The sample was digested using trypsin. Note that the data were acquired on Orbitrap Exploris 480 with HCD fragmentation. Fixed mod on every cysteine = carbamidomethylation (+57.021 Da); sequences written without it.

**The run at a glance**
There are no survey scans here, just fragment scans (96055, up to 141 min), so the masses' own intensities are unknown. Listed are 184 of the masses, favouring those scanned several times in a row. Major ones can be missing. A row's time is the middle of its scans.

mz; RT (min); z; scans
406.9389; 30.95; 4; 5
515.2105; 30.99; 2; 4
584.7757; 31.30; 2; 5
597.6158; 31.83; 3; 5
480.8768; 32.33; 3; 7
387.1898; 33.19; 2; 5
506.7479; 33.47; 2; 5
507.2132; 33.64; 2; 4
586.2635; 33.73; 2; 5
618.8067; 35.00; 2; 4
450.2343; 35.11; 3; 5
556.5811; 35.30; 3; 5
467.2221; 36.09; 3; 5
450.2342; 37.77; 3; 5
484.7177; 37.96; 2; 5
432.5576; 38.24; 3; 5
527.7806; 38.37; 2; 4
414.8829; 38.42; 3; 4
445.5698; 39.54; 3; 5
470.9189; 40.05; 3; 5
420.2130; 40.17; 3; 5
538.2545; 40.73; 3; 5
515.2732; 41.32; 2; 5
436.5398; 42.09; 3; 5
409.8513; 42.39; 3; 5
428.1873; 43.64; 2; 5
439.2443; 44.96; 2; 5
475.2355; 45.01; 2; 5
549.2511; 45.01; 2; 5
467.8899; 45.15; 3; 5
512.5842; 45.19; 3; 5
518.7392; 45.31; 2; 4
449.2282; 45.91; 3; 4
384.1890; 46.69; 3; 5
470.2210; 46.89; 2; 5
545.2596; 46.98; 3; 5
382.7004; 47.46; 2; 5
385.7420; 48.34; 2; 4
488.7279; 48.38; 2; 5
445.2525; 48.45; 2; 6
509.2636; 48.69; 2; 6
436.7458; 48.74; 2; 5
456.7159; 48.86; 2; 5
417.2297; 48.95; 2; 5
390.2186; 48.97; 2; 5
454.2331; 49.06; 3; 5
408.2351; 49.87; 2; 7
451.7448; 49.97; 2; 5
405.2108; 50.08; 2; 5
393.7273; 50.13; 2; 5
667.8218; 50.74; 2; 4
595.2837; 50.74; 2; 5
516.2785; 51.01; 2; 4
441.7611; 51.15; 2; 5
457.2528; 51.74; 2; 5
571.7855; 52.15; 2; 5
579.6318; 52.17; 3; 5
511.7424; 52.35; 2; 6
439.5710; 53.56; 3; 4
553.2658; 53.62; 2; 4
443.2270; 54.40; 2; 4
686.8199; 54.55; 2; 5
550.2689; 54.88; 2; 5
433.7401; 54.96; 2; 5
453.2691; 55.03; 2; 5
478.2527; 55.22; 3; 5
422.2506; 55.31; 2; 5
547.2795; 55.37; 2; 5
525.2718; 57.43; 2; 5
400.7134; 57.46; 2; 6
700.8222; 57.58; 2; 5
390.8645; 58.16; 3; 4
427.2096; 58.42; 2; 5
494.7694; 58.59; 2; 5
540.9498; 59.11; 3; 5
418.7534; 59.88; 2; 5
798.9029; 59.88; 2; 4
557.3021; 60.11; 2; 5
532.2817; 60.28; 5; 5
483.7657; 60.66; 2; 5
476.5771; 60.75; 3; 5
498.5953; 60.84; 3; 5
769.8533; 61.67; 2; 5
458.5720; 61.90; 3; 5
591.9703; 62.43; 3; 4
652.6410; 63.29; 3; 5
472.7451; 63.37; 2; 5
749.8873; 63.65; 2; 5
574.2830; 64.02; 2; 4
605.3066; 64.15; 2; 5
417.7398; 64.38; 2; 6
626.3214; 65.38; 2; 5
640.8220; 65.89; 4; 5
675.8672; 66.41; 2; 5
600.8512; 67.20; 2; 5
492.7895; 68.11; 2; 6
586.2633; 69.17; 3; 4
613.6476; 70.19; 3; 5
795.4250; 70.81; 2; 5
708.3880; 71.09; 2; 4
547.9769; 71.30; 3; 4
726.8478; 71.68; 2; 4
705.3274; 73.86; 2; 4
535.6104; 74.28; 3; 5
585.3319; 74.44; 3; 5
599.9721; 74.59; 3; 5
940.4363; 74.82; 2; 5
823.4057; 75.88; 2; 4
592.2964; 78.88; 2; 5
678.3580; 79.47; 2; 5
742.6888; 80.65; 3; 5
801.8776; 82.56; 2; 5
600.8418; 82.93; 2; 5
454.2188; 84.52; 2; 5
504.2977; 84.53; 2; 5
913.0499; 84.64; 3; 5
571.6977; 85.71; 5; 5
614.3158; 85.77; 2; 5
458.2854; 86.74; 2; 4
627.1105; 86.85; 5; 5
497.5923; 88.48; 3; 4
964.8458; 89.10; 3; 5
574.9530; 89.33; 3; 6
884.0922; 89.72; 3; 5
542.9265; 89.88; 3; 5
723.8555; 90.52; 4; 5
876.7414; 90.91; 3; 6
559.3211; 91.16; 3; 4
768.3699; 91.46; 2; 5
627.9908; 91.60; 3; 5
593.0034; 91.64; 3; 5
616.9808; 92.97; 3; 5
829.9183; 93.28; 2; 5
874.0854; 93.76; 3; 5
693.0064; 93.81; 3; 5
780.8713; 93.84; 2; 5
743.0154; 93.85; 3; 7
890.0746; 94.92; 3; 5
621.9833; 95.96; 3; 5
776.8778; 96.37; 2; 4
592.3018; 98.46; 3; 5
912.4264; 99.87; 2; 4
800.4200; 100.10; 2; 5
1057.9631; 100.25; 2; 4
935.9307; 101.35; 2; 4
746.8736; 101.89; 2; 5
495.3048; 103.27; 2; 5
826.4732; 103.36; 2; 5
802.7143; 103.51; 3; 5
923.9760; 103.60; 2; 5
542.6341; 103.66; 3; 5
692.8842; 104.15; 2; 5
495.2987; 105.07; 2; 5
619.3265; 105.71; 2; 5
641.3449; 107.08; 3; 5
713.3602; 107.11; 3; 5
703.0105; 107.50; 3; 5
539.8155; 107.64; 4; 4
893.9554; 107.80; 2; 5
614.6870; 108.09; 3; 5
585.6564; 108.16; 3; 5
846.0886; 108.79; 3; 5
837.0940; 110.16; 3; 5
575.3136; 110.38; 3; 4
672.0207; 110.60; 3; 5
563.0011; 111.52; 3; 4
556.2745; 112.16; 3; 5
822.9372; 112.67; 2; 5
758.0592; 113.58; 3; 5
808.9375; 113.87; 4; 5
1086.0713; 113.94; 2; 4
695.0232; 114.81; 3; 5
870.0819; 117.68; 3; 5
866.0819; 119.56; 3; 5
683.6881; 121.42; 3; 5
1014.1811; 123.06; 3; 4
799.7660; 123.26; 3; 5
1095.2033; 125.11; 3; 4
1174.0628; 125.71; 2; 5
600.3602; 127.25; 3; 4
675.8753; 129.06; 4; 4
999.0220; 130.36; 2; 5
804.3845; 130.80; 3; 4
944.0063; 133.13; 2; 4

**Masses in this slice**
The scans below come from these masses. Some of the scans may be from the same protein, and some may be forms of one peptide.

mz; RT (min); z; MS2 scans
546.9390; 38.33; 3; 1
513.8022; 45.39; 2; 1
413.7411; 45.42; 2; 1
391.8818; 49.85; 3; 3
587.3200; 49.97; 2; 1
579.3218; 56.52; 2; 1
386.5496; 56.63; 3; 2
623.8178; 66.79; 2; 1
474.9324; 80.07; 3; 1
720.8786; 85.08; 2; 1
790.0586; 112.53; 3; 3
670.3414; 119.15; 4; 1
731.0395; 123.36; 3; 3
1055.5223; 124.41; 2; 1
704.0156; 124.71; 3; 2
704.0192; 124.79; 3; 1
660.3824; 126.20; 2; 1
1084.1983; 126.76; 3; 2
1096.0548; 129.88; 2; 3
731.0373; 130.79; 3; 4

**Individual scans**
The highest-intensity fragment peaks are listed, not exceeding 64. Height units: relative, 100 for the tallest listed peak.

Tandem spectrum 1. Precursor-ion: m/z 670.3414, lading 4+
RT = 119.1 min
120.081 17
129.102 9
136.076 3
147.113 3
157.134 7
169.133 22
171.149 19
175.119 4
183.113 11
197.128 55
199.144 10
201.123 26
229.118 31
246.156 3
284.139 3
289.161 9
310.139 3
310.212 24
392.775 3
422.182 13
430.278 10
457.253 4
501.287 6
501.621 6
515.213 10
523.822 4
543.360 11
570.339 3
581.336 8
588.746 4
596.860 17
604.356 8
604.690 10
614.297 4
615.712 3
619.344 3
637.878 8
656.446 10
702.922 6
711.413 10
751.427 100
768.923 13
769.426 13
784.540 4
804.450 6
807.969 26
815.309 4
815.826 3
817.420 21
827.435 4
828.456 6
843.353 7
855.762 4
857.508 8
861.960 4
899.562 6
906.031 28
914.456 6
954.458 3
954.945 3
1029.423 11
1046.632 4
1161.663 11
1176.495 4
Peptide: IDPSRDTGNDADFIDFDKLIAIAR - high
Source protein: non-specific protein-tyrosine kinase (PssP, Q1MD28, Rhizobium johnstonii)
Fragment ions:
* 120.081 = imm F
* 175.119 = y1+
* 201.123 = a2+
* 229.118 = b2+
* 246.156 = y2+
* 392.775 = y7++
* 430.278 = y4+
* 523.822 = y9++
* 543.360 = y5+
* 581.336 = y10++
* 637.878 = y11++
* 656.446 = y6+
* 711.413 = y12++
* 768.923 = y13++
* 769.426 = y13++ iso1
* 784.540 = y7+
* 804.450 = y14++
* 817.420 = y22+++
* 855.762 = y23+++
* 861.960 = y15++
* 899.562 = y8+
* 1046.632 = y9+
* 1161.663 = y10+

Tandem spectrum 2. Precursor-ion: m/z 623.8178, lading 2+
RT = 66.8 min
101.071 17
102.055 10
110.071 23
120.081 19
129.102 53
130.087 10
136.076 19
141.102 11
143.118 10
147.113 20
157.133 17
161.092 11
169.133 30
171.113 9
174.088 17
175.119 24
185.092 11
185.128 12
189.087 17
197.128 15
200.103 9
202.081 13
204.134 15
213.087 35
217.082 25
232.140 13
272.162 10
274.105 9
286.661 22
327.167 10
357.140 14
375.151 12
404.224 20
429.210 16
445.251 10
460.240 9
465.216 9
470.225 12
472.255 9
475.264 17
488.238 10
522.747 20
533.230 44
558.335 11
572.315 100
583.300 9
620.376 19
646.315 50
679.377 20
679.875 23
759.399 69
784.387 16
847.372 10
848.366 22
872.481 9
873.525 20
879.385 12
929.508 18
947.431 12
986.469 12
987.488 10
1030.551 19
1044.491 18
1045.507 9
Peptide: SETGIIIGEDGR - high
Source protein: DNA-3-methyladenine glycosylase I (tag, Q1MKY7, Rhizobium johnstonii)
Fragment ions:
* 102.055 = imm E
* 175.119 = y1+
* 189.087 = a2+
* 217.082 = b2+
* 232.140 = y2+
* 272.162 = int TGI
* 357.140 = b4-H2O+
* 375.151 = b4+
* 460.240 = a5+
* 470.225 = b5-H2O+
* 488.238 = b5+
* 533.230 = y5+
* 646.315 = y6+
* 759.399 = y7+
* 872.481 = y8+
* 929.508 = y9+
* 1030.551 = y10+
Likely also present: AKNDPGFNTLAIHAGAQPDPATGAR [z=4] - y4+ 404.224, b4+ 429.210, y5+ 475.264, y6+ 572.315

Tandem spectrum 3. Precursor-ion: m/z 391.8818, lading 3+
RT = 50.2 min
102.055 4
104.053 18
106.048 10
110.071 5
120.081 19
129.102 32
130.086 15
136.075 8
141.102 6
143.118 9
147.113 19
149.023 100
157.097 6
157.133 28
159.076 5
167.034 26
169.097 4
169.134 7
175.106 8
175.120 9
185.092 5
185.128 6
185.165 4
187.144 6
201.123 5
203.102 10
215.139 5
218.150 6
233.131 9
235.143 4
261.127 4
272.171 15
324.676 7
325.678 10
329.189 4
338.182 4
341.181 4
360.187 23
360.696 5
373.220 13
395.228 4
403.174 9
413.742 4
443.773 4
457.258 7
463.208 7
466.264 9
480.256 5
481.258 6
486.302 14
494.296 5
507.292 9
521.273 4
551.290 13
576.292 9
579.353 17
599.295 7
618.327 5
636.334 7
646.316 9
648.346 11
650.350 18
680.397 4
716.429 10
Peptide: M(+15.99)LSPDKLTPR - fairly high
Source protein: non-specific protein-tyrosine kinase (PssP, Q1MD28, Rhizobium johnstonii)
Fragment ions:
* 104.053 = imm M
* 175.120 = y1+
* 233.131 = a2+
* 235.143 = y4-NH3++
* 261.127 = b2+
* 272.171 = y2+
* 373.220 = y3+
* 413.742 = y7++
* 457.258 = y8++
* 486.302 = y4+
Likely also present: TTIATFK [z=2] - y1+ 147.113, b2+ 203.102, y3+ 395.228, y4+ 466.264, y5+ 579.353, y6+ 680.397

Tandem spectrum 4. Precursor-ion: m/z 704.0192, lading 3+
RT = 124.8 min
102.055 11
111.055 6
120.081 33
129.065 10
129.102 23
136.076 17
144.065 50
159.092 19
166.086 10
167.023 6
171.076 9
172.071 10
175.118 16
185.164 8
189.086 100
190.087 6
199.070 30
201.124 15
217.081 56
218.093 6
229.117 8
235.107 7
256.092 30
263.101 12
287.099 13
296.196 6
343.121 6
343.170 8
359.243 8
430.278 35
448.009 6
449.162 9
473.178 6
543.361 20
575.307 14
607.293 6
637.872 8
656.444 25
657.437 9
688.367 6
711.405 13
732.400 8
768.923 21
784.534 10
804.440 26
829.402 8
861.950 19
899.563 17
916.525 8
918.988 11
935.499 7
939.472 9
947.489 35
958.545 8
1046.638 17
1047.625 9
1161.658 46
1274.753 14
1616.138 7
Relative to scan 1, this peptide measures about 568.30 Da lighter. Shared peaks include scan 1's y8+, y9+, y10+, y11++, y12++, y13++, y14++ and y15++.
Peptide: DTGNDADFIDFDKLIAIAR - high
Source protein: non-specific protein-tyrosine kinase (PssP, Q1MD28, Rhizobium johnstonii)
Fragment ions:
* 120.081 = imm F
* 172.071 = int GN
* 175.118 = y1+
* 189.086 = a2+
* 190.087 = a2+ iso1
* 199.070 = b2-H2O+
* 201.124 = int ID-CO
* 217.081 = b2+
* 229.117 = int ID
* 235.107 = int DF-CO
* 256.092 = b3-H2O+
* 263.101 = int DF
* 287.099 = int GND
* 359.243 = y3+
* 430.278 = y4+
* 449.162 = int DADF
* 543.361 = y5+
* 637.872 = y11++
* 656.444 = y6+
* 711.405 = y12++
* 768.923 = y13++
* 784.534 = y7+
* 804.440 = y14++
* 861.950 = y15++
* 899.563 = y8+
* 918.988 = y16++
* 947.489 = y17++
* 1046.638 = y9+
* 1161.658 = y10+
* 1274.753 = y11+

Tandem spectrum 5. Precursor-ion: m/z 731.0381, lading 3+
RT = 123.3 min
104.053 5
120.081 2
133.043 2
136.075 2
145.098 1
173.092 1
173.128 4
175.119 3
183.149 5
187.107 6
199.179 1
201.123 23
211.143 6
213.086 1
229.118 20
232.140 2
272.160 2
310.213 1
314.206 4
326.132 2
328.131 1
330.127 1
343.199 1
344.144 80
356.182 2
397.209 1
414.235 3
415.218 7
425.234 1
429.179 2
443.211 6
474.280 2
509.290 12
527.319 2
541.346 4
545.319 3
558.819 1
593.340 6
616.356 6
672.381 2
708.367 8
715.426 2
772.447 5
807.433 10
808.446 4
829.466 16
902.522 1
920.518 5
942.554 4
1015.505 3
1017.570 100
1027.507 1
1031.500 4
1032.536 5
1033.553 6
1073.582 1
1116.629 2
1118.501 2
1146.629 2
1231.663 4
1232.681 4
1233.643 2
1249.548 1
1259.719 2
Peptide: TGALAIGSSEACMLGGVAAWLR - fairly high
Source protein: Glutamate decarboxylase (KQP59_06505, A0AA46UEJ4, Bacteroides thetaiotaomicron)
Fragment ions:
* 104.053 = imm M
* 133.043 = imm C(cam)
* 175.119 = y1+
* 343.199 = b4+
* 414.235 = b5+
* 474.280 = y3+
* 527.319 = b6+
* 545.319 = y4+
* 616.356 = y5+
* 715.426 = y6+
* 772.447 = y7+
* 829.466 = y8+
* 942.554 = y9+
* 1073.582 = y10+
* 1118.501 = b12+
* 1249.548 = b13+
Likely also present: DLDVPLVDAYLAR [z=2] - b2+ 229.118, b3+ 344.144, b4+ 443.211, y5+ 593.340, y6+ 708.367, y7+ 807.433, y8+ 920.518, y9+ 1017.570, y11+ 1231.663

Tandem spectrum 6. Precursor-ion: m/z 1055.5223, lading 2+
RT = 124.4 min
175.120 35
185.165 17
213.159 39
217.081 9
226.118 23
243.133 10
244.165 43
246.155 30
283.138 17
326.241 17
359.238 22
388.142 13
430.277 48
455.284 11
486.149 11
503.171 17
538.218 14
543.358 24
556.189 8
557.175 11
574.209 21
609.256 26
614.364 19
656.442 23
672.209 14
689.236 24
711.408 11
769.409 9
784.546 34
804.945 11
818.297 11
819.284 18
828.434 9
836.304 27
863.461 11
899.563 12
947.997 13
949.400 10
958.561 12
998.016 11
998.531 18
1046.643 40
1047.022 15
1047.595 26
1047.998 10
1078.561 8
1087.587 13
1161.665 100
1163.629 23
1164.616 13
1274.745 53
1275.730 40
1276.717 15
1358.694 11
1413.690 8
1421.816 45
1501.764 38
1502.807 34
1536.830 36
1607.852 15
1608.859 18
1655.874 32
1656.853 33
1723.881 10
Same neutral mass as scan 4, in a different charge state and at about the same time. Shared peaks include that scan's y5+, y6+, y7+, y8+, y9+, y10+, y11+ and y12++.
Peptide: DTGNDADFIDFDKLIAIAR - high
Source protein: non-specific protein-tyrosine kinase (PssP, Q1MD28, Rhizobium johnstonii)
Fragment ions:
* 175.120 = y1+
* 217.081 = b2+
* 246.155 = y2+
* 359.238 = y3+
* 388.142 = b4+
* 430.277 = y4+
* 486.149 = b5-NH3+
* 503.171 = b5+
* 543.358 = y5+
* 556.189 = b6-H2O+
* 557.175 = b6-NH3+
* 574.209 = b6+
* 656.442 = y6+
* 672.209 = b7-NH3+
* 689.236 = b7+
* 711.408 = y12++
* 784.546 = y7+
* 818.297 = b8-H2O+
* 819.284 = b8-NH3+
* 836.304 = b8+
* 899.563 = y8+
* 949.400 = b9+
* 998.016 = y18++
* 1046.643 = y9+
* 1047.022 = precursor-NH3++
* 1161.665 = y10+
* 1274.745 = y11+
* 1421.816 = y12+
* 1536.830 = y13+
* 1607.852 = y14+
* 1608.859 = y14+ iso1

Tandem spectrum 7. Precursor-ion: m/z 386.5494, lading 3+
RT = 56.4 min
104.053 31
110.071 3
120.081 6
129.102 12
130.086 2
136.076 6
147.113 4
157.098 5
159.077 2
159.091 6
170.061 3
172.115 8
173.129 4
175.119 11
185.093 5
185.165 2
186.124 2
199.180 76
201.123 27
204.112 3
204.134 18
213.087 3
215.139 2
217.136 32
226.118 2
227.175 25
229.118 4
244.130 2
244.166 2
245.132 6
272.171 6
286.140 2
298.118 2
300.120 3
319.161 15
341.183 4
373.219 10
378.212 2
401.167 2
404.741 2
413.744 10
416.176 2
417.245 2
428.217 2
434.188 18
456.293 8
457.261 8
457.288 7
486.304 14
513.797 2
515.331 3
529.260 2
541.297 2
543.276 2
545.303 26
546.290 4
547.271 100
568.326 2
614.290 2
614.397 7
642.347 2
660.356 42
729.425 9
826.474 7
Relative to scan 3, this peptide measures about 16.00 Da lighter. Recurring here: that scan's y1+, y2+, y3+, y4+, y7++ and y8++. Shifted by that mass: scan 3's b2+ to 245.132.
Peptide: MLSPDKLTPR - high
Source protein: non-specific protein-tyrosine kinase (PssP, Q1MD28, Rhizobium johnstonii)
Fragment ions:
* 104.053 = imm M
* 175.119 = y1+
* 217.136 = a2+
* 245.132 = b2+
* 272.171 = y2+
* 300.120 = int SPD
* 341.183 = int PDK
* 373.219 = y3+
* 404.741 = y7-H2O++
* 413.744 = y7++
* 457.261 = y8++
* 486.304 = y4+
* 513.797 = y9++
* 614.397 = y5+
* 729.425 = y6+
* 826.474 = y7+

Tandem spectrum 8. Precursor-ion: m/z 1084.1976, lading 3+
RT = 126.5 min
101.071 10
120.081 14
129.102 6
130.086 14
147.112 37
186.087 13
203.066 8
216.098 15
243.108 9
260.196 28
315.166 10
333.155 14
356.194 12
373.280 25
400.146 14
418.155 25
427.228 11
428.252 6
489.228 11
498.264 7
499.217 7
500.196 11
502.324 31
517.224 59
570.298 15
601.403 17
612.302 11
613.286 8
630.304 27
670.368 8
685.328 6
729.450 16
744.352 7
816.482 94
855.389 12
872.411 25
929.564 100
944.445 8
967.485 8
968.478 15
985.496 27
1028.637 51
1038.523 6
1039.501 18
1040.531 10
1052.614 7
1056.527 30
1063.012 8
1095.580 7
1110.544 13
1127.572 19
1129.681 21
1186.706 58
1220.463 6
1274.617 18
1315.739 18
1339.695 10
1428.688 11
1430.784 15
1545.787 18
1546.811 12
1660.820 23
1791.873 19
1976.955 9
Peptide: SDSQVINQLAAFGQMDDDEGTVLSQVELLK - high
Source protein: non-specific protein-tyrosine kinase (PssP, Q1MD28, Rhizobium johnstonii)
Fragment ions:
* 101.071 = imm Q
* 120.081 = imm F
* 129.102 = y1-H2O+
* 130.086 = y1-NH3+
* 147.112 = y1+
* 186.087 = int GQ
* 203.066 = b2+
* 216.098 = int SQ
* 243.108 = int NQ
* 260.196 = y2+
* 315.166 = int SQV
* 333.155 = int FGQ
* 356.194 = int INQ
* 373.280 = y3+
* 400.146 = b4-H2O+
* 418.155 = b4+
* 427.228 = int NQLA
* 428.252 = int SQVI
* 489.228 = a5+
* 499.217 = b5-H2O+
* 500.196 = b5-NH3+
* 502.324 = y4+
* 517.224 = b5+
* 612.302 = b6-H2O+
* 613.286 = b6-NH3+
* 630.304 = b6+
* 729.450 = y6+
* 744.352 = b7+
* 816.482 = y7+
* 855.389 = b8-NH3+
* 872.411 = b8+
* 929.564 = y8+
* 967.485 = b9-H2O+
* 968.478 = b9-NH3+
* 985.496 = b9+
* 1028.637 = y9+
* 1038.523 = b10-H2O+
* 1039.501 = b10-NH3+
* 1056.527 = b10+
* 1110.544 = b11-NH3+
* 1127.572 = b11+
* 1129.681 = y10+
* 1186.706 = y11+
* 1274.617 = b12+
* 1315.739 = y12+
* 1430.784 = y13+
* 1545.787 = y14+
* 1660.820 = y15+
* 1791.873 = y16+
* 1976.955 = y18+

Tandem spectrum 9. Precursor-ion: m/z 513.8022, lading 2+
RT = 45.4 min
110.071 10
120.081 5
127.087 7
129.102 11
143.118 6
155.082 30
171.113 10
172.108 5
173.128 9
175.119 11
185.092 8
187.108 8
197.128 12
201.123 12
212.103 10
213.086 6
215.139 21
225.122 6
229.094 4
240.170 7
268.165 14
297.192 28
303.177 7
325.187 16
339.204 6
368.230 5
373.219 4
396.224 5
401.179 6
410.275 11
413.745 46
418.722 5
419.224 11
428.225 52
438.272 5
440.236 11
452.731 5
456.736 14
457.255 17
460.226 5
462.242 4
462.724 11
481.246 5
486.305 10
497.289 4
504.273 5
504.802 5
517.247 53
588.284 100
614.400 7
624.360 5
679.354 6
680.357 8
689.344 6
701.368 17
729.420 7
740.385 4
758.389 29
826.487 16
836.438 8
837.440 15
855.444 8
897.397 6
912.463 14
Against scan 7, the neutral mass is about 131.04 Da lighter. Recurring here: scan 7's y1+, y3+, y4+, y5+, y6+, y7+, y7++ and y8++.
Peptide: LSPDKLTPR - high
Source protein: non-specific protein-tyrosine kinase (PssP, Q1MD28, Rhizobium johnstonii)
Fragment ions:
* 173.128 = a2+
* 175.119 = y1+
* 201.123 = b2+
* 373.219 = y3+
* 413.745 = y7++
* 457.255 = y8++
* 486.305 = y4+
* 504.802 = precursor-H2O++
* 614.400 = y5+
* 729.420 = y6+
* 826.487 = y7+
Likely also present: IGPGIAGGNNR [z=2] - b2+ 171.113, b3+ 268.165, b4+ 325.187, b5+ 438.272, y4+ 460.226, y5+ 517.247, y6+ 588.284, y7+ 701.368, y8+ 758.389, y9+ 855.444, y10+ 912.463

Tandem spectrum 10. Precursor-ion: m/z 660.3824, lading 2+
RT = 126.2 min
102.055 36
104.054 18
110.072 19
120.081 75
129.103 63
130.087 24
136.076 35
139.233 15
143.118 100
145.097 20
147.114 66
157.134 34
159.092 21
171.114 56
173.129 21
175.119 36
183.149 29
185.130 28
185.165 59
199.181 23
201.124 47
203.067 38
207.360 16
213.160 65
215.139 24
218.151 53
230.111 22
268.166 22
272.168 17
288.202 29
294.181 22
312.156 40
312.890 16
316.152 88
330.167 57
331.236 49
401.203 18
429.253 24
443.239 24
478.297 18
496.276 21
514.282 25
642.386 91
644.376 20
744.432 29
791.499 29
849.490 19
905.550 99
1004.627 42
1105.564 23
Peptide: SDLVNTLVAIFK - high
Source protein: Transmembrane protein (pRL100053, Q1M878, Rhizobium johnstonii)
Fragment ions:
* 120.081 = imm F
* 129.103 = y1-H2O+
* 130.087 = y1-NH3+
* 147.114 = y1+
* 203.067 = b2+
* 294.181 = y2+
* 316.152 = b3+
* 478.297 = y4+
* 791.499 = y7+
* 905.550 = y8+
* 1004.627 = y9+

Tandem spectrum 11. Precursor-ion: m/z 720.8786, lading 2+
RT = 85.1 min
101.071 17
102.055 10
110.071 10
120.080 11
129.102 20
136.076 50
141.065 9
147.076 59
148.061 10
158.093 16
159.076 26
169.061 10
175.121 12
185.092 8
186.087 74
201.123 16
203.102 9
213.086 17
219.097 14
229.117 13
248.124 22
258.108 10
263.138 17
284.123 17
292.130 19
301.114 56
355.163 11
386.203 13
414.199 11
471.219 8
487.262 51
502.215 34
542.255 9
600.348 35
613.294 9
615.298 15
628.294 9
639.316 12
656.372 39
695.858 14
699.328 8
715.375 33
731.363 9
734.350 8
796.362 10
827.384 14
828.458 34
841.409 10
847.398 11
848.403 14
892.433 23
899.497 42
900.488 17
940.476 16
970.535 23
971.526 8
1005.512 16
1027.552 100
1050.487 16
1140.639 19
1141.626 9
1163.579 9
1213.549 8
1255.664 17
Peptide: NADIGAALDIPQSR - high
Source protein: Transmembrane protein (pRL100053, Q1M878, Rhizobium johnstonii)
Fragment ions:
* 101.071 = imm Q
* 158.093 = a2+
* 169.061 = b2-NH3+
* 175.121 = y1+
* 186.087 = b2+
* 301.114 = b3+
* 386.203 = a4+
* 414.199 = b4+
* 471.219 = b5+
* 487.262 = y4+
* 542.255 = b6+
* 600.348 = y5+
* 613.294 = b7+
* 715.375 = y6+
* 828.458 = y7+
* 841.409 = b9+
* 899.497 = y8+
* 970.535 = y9+
* 1027.552 = y10+
* 1140.639 = y11+
* 1255.664 = y12+
Likely also present: LDEAQAAQLPDAAE [z=2] - y1+ 148.061, y2+ 219.097, b2+ 229.117, y5+ 502.215, y6+ 615.298, b6+ 628.294, b7+ 699.328, b8+ 827.384, b9+ 940.476

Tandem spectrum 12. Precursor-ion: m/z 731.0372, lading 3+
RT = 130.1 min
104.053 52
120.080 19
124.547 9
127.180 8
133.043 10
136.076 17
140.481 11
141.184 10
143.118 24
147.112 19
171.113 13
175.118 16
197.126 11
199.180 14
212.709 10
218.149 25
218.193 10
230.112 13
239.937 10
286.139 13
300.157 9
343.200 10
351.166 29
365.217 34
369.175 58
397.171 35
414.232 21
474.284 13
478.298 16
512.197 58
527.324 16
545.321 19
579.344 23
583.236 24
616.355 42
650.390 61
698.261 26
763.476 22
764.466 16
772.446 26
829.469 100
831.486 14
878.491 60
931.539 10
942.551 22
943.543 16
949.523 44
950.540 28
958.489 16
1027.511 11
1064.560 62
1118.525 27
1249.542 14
Same precursor as scan 5, but 7 min later. Shared peaks include that scan's b13+, y1+, y3+, y4+, y5+, y7+, y8+ and y9+.
Peptide: TGALAIGSSEACMLGGVAAWLR - high
Source protein: Glutamate decarboxylase (KQP59_06505, A0AA46UEJ4, Bacteroides thetaiotaomicron)
Fragment ions:
* 104.053 = imm M
* 133.043 = imm C(cam)
* 175.118 = y1+
* 230.112 = b3+
* 343.200 = b4+
* 414.232 = b5+
* 474.284 = y3+
* 527.324 = b6+
* 545.321 = y4+
* 616.355 = y5+
* 772.446 = y7+
* 829.469 = y8+
* 942.551 = y9+
* 958.489 = b11+
* 1118.525 = b12+
* 1249.542 = b13+

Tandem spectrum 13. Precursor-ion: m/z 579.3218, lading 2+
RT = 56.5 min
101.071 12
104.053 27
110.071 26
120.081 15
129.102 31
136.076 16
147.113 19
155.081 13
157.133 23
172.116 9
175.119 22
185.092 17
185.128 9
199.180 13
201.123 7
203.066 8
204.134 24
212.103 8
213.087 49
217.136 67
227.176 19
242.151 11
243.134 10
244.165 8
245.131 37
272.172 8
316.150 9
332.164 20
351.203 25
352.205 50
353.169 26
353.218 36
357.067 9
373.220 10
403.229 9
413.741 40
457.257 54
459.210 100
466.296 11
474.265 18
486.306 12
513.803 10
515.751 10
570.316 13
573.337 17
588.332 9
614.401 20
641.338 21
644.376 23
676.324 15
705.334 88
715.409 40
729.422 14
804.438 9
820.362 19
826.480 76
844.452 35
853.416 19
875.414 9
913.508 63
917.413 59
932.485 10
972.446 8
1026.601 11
The same neutral mass as scan 7, at another charge and at about the same time. Shared peaks include scan 7's y3+, y4+, y5+, y6+, y7+, y7++, y8++ and y9++.
Peptide: MLSPDKLTPR - high
Source protein: non-specific protein-tyrosine kinase (PssP, Q1MD28, Rhizobium johnstonii)
Fragment ions:
* 104.053 = imm M
* 175.119 = y1+
* 217.136 = a2+
* 245.131 = b2+
* 272.172 = y2+
* 332.164 = b3+
* 373.220 = y3+
* 413.741 = y7++
* 457.257 = y8++
* 486.306 = y4+
* 513.803 = y9++
* 570.316 = precursor-H2O++
* 614.401 = y5+
* 729.422 = y6+
* 826.480 = y7+
* 913.508 = y8+
* 1026.601 = y9+
Likely also present: SDIEAAVAGGAAK [z=2] - y1+ 147.113, b2+ 203.066, b3+ 316.150, y5+ 403.229, y6+ 474.265, y7+ 573.337, y8+ 644.376, y9+ 715.409, y10+ 844.452

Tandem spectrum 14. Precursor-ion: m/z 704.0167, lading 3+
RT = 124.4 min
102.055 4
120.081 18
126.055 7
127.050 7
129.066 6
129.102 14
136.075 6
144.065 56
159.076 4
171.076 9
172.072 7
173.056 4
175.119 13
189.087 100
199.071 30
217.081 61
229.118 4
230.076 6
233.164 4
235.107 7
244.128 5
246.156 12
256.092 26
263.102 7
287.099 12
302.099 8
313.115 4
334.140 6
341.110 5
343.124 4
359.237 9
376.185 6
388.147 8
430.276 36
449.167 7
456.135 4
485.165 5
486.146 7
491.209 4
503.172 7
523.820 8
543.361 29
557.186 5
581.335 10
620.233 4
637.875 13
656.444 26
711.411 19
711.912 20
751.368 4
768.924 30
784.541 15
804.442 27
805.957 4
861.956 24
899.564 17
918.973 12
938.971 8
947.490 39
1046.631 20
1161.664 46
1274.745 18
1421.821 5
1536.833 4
Same neutral mass as scan 6, at another charge and at about the same time. The peaks in common include scan 6's y7+, y8+, y9+, y10+, y11+, y12+, y12++ and y13+.
Peptide: DTGNDADFIDFDKLIAIAR - high
Source protein: non-specific protein-tyrosine kinase (PssP, Q1MD28, Rhizobium johnstonii)
Fragment ions:
* 120.081 = imm F
* 159.076 = int TG
* 172.072 = int GN
* 175.119 = y1+
* 189.087 = a2+
* 199.071 = b2-H2O+
* 217.081 = b2+
* 229.118 = int ID
* 230.076 = int ND
* 235.107 = int DF-CO
* 244.128 = int DK
* 246.156 = y2+
* 256.092 = b3-H2O+
* 263.102 = int DF
* 287.099 = int GND
* 302.099 = int DAD
* 334.140 = int ADF
* 359.237 = y3+
* 376.185 = int DFI
* 388.147 = b4+
* 430.276 = y4+
* 449.167 = int DADF
* 485.165 = b5-H2O+
* 486.146 = b5-NH3+
* 491.209 = int DFID
* 503.172 = b5+
* 523.820 = y9++
* 543.361 = y5+
* 557.186 = b6-NH3+
* 581.335 = y10++
* 637.875 = y11++
* 656.444 = y6+
* 711.411 = y12++
* 711.912 = y12++ iso1
* 768.924 = y13++
* 784.541 = y7+
* 804.442 = y14++
* 861.956 = y15++
* 899.564 = y8+
* 918.973 = y16++
* 938.971 = y17-NH3++
* 947.490 = y17++
* 1046.631 = y9+
* 1161.664 = y10+
* 1274.745 = y11+
* 1421.821 = y12+
* 1536.833 = y13+

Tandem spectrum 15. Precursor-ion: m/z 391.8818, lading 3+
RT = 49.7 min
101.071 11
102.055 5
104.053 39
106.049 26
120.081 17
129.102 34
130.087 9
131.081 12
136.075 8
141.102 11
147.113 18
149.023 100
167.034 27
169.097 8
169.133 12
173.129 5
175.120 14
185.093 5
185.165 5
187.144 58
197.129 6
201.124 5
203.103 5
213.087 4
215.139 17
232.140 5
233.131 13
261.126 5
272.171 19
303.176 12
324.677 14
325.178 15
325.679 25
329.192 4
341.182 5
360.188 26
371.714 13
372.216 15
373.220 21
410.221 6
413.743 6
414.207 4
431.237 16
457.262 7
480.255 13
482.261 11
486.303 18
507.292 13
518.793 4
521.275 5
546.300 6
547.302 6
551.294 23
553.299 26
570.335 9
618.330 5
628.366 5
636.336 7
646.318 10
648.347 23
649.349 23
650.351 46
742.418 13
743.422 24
Same precursor as scan 3 and at about the same time. The peaks in common include that scan's b2+, y1+, y2+, y3+, y4+, y7++ and y8++.
Peptide: M(+15.99)LSPDKLTPR - fairly high
Source protein: non-specific protein-tyrosine kinase (PssP, Q1MD28, Rhizobium johnstonii)
Fragment ions:
* 104.053 = imm M
* 175.120 = y1+
* 197.129 = b2-CH4SO+
* 233.131 = a2+
* 261.126 = b2+
* 272.171 = y2+
* 373.220 = y3+
* 413.743 = y7++
* 457.262 = y8++
* 486.303 = y4+

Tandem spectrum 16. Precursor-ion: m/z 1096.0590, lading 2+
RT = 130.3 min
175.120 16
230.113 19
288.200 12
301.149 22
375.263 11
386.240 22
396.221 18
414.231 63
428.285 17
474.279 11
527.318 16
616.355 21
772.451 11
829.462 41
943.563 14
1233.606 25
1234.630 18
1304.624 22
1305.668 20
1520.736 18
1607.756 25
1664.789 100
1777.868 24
The same neutral mass as scan 5, in a different charge state, but 7 min later. Recurring here: scan 5's b5+, b6+, y1+, y3+, y5+, y7+ and y8+.
Peptide: TGALAIGSSEACMLGGVAAWLR - high
Source protein: Glutamate decarboxylase (KQP59_06505, A0AA46UEJ4, Bacteroides thetaiotaomicron)
Fragment ions:
* 175.120 = y1+
* 230.113 = b3+
* 288.200 = y2+
* 386.240 = a5+
* 396.221 = b5-H2O+
* 414.231 = b5+
* 474.279 = y3+
* 527.318 = b6+
* 616.355 = y5+
* 772.451 = y7+
* 829.462 = y8+
* 1233.606 = y11+
* 1520.736 = y14+
* 1607.756 = y15+
* 1664.789 = y16+
* 1777.868 = y17+

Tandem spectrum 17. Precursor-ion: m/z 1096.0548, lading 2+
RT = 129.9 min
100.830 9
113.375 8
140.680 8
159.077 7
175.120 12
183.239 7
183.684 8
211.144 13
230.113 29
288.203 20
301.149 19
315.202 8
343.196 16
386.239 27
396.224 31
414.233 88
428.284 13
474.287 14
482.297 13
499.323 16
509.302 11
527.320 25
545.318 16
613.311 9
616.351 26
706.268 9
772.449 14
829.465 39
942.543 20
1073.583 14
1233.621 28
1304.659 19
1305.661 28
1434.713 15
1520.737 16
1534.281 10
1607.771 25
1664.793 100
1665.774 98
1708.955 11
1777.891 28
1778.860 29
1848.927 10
The same neutral mass as scan 5, in a different charge state, but 7 min later. The peaks in common include that scan's y1+, y3+, y4+, y5+, y7+, y8+, y9+ and y10+.
Peptide: TGALAIGSSEACMLGGVAAWLR - high
Source protein: Glutamate decarboxylase (KQP59_06505, A0AA46UEJ4, Bacteroides thetaiotaomicron)
Fragment ions:
* 159.077 = b2+
* 175.120 = y1+
* 230.113 = b3+
* 288.203 = y2+
* 315.202 = a4+
* 343.196 = b4+
* 386.239 = a5+
* 396.224 = b5-H2O+
* 414.233 = b5+
* 474.287 = y3+
* 499.323 = a6+
* 509.302 = b6-H2O+
* 527.320 = b6+
* 545.318 = y4+
* 616.351 = y5+
* 772.449 = y7+
* 829.465 = y8+
* 942.543 = y9+
* 1073.583 = y10+
* 1233.621 = y11+
* 1304.659 = y12+
* 1305.661 = y12+ iso1
* 1520.737 = y14+
* 1607.771 = y15+
* 1664.793 = y16+
* 1777.891 = y17+
* 1848.927 = y18+

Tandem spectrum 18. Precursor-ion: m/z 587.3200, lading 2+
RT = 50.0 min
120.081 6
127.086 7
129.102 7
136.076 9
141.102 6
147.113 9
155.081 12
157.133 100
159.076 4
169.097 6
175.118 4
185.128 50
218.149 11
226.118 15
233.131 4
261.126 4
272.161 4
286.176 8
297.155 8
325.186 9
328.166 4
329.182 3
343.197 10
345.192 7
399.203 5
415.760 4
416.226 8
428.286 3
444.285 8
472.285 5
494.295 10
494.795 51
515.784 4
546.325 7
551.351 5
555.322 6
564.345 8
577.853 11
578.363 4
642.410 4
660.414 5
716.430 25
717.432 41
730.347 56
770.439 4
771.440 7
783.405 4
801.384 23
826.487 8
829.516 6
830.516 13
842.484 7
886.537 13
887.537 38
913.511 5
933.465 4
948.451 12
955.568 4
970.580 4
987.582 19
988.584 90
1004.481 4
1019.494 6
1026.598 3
Against scan 13, this peptide measures about 16.00 Da heavier. The peaks in common include scan 13's y1+, y7+, y8+ and y9+. Shifted by that mass: that scan's b2+ to 261.126.
Peptide: M(+15.99)LSPDKLTPR - fairly high
Source protein: non-specific protein-tyrosine kinase (PssP, Q1MD28, Rhizobium johnstonii)
Fragment ions:
* 175.118 = y1+
* 233.131 = a2+
* 261.126 = b2+
* 555.322 = precursor-CH4SO++
* 783.405 = b7-H2O+
* 826.487 = y7+
* 913.511 = y8+
* 1026.598 = y9+
Likely also present: GPAFAPANDASR [z=2] - b2+ 155.081, b3+ 226.118, y7+ 730.347, y8+ 801.384, y9+ 948.451, y10+ 1019.494

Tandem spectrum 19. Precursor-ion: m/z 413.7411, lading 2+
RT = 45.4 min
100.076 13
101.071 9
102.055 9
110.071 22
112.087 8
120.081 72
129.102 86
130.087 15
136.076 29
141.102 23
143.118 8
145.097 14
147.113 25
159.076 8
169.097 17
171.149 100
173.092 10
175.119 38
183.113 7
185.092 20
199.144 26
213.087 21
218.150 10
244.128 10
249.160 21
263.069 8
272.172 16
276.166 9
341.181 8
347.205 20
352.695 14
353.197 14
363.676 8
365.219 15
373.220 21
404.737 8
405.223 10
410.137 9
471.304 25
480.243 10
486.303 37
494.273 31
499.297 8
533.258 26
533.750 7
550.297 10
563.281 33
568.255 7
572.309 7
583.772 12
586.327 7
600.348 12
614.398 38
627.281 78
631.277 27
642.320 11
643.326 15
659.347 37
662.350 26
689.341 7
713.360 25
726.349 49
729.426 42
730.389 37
Compared with scan 9, this peptide measures about 200.12 Da lighter. The peaks in common include that scan's y1+, y3+, y4+, y5+ and y6+.
Peptide: PDKLTPR - high
Source protein: non-specific protein-tyrosine kinase (PssP, Q1MD28, Rhizobium johnstonii)
Fragment ions:
* 112.087 = imm R-NH3
* 175.119 = y1+
* 185.092 = a2+
* 213.087 = b2+
* 272.172 = y2+
* 341.181 = b3+
* 365.219 = y6++
* 373.220 = y3+
* 404.737 = precursor-H2O++
* 486.303 = y4+
* 614.398 = y5+
* 729.426 = y6+

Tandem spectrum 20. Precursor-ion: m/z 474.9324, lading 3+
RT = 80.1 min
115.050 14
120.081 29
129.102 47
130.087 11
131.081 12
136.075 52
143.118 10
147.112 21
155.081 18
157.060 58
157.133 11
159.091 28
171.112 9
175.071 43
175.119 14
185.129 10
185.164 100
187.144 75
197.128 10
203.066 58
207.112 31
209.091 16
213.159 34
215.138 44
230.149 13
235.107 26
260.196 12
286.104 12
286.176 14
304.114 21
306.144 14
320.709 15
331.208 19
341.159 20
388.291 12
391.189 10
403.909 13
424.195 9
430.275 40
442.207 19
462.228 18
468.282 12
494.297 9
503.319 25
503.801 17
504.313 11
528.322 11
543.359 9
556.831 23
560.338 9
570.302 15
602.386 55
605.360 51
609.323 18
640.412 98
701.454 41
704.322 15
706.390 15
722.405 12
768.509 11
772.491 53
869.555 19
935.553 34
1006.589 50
Peptide: SDTIAYAVVDKLK - high
Source protein: non-specific protein-tyrosine kinase (PssP, Q1MD28, Rhizobium johnstonii)
Fragment ions:
* 129.102 = y1-H2O+
* 130.087 = y1-NH3+
* 136.075 = imm Y
* 147.112 = y1+
* 175.071 = a2+
* 203.066 = b2+
* 260.196 = y2+
* 286.104 = b3-H2O+
* 286.176 = int TIA
* 304.114 = b3+
* 306.144 = int AYA
* 388.291 = y3+
* 468.282 = y8++
* 503.319 = y4+
* 503.801 = y9++
* 560.338 = y10++
* 602.386 = y5+
* 701.454 = y6+
* 704.322 = b7-H2O+
* 772.491 = y7+
* 935.553 = y8+
* 1006.589 = y9+
Likely also present: LVPGWTKPIVVGR [z=3] - y1+ 175.119, b2+ 213.159, y3+ 331.208, y4+ 430.275, y5+ 543.359, y6+ 640.412, y7+ 768.509, y8+ 869.555

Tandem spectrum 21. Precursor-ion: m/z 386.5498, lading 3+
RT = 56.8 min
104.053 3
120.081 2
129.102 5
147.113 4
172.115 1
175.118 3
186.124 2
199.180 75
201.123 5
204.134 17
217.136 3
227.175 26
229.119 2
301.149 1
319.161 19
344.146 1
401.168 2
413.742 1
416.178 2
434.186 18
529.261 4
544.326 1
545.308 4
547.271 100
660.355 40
Peptide: MLSPDKLTPR - low; or IDVERNIGGGK - very low
Source protein: non-specific protein-tyrosine kinase (PssP, Q1MD28, Rhizobium johnstonii), if the peptide is right
Fragment ions for the leading candidate:
* 104.053 = imm M
* 175.118 = y1+
* 217.136 = a2+
* 413.742 = y7++

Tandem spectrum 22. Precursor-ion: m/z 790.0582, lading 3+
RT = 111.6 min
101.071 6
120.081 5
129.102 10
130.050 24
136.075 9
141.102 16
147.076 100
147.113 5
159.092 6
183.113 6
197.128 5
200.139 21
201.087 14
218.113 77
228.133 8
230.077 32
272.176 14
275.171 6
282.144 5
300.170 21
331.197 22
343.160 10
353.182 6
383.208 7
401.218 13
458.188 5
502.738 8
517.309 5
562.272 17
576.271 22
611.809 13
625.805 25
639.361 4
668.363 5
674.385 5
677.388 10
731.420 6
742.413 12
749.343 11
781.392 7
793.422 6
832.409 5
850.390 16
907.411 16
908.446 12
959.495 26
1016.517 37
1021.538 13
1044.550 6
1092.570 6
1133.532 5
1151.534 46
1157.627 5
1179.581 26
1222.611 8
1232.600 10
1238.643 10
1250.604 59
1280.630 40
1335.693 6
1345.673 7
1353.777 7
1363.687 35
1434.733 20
Peptide: no confident match
Part of the spectrum fits: DNIDKYTGPFVLAQ [z=2] - y1+ 147.076, y2+ 218.113, b2+ 230.077, y3+ 331.197, b3+ 343.160, b4+ 458.188, y6+ 674.385, b6+ 749.343, b7+ 850.390, b8+ 907.411, b10+ 1151.534, y11+ 1238.643, b11+ 1250.604, b12+ 1363.687, b13+ 1434.733

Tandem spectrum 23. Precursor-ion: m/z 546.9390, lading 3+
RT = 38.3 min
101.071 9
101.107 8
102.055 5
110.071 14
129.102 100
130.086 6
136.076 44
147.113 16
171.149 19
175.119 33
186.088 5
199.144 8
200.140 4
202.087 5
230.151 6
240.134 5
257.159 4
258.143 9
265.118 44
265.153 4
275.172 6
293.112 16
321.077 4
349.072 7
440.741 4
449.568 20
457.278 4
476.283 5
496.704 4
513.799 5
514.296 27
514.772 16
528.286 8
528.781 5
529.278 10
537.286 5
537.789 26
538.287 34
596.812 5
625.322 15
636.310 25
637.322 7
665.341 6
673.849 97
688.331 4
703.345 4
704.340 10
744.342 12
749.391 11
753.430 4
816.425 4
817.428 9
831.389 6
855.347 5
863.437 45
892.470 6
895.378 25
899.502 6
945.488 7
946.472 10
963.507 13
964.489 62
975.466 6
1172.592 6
Peptide: YEPGHNERPAVVDR - fairly high
Source protein: DNA-3-methyladenine glycosylase I (tag, Q1MKY7, Rhizobium johnstonii)
Fragment ions:
* 102.055 = imm E
* 110.071 = imm H
* 136.076 = imm Y
* 175.119 = y1+
* 265.118 = a2+
* 293.112 = b2+
* 449.568 = y12+++
* 528.286 = y9++
* 596.812 = y10++
* 625.322 = y11++
* 665.341 = y12-NH3++
* 673.849 = y12++
Likely also present: KTNLCTSIR [z=2] - b2+ 230.151, b4+ 457.278, y4+ 476.283, y5+ 636.310, y6+ 749.391, y7+ 863.437, y8+ 964.489

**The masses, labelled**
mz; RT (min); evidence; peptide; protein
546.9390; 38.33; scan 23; YEPGHNERPAVVDR; tag
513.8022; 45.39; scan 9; LSPDKLTPR; PssP
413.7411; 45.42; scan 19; PDKLTPR; PssP
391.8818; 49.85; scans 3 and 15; M(+15.99)LSPDKLTPR; PssP
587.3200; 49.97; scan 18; M(+15.99)LSPDKLTPR; PssP
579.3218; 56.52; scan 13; MLSPDKLTPR; PssP
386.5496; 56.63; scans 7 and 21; MLSPDKLTPR; PssP
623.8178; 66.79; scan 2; SETGIIIGEDGR; tag
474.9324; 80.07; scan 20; SDTIAYAVVDKLK; PssP
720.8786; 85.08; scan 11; NADIGAALDIPQSR; Transmembrane protein (Q1M878)
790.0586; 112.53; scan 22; no label; -
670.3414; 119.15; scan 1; IDPSRDTGNDADFIDFDKLIAIAR; PssP
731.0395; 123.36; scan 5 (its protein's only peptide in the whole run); TGALAIGSSEACMLGGVAAWLR; Glutamate decarboxylase (A0AA46UEJ4) (rests on one peptide)
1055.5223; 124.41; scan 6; DTGNDADFIDFDKLIAIAR; PssP
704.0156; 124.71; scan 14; DTGNDADFIDFDKLIAIAR; PssP
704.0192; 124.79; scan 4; DTGNDADFIDFDKLIAIAR; PssP
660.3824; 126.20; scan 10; SDLVNTLVAIFK; Transmembrane protein (Q1M878)
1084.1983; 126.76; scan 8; SDSQVINQLAAFGQMDDDEGTVLSQVELLK; PssP
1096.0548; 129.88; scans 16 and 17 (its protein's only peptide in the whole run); TGALAIGSSEACMLGGVAAWLR; Glutamate decarboxylase (A0AA46UEJ4) (rests on one peptide)
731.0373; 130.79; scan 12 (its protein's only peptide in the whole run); TGALAIGSSEACMLGGVAAWLR; Glutamate decarboxylase (A0AA46UEJ4) (rests on one peptide)

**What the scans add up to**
- Scans 1, 3, 4, 6, 7, 8, 9, 13, 14, 15, 18, 19 and 20: 7 peptides of non-specific protein-tyrosine kinase (PssP, Q1MD28, Rhizobium johnstonii). These scans cover residues 1-34 and 73-115 of its 758 residues. Scan 21 may belong here too.
- Scans 2 and 23: 2 peptides of DNA-3-methyladenine glycosylase I (tag, Q1MKY7, Rhizobium johnstonii). These scans cover residues 2-13 and 131-144 of its 209 residues.
- Scans 10 and 11: 2 peptides of Transmembrane protein (pRL100053, Q1M878, Rhizobium johnstonii). These scans cover residues 27-38 and 44-57 of its 107 residues.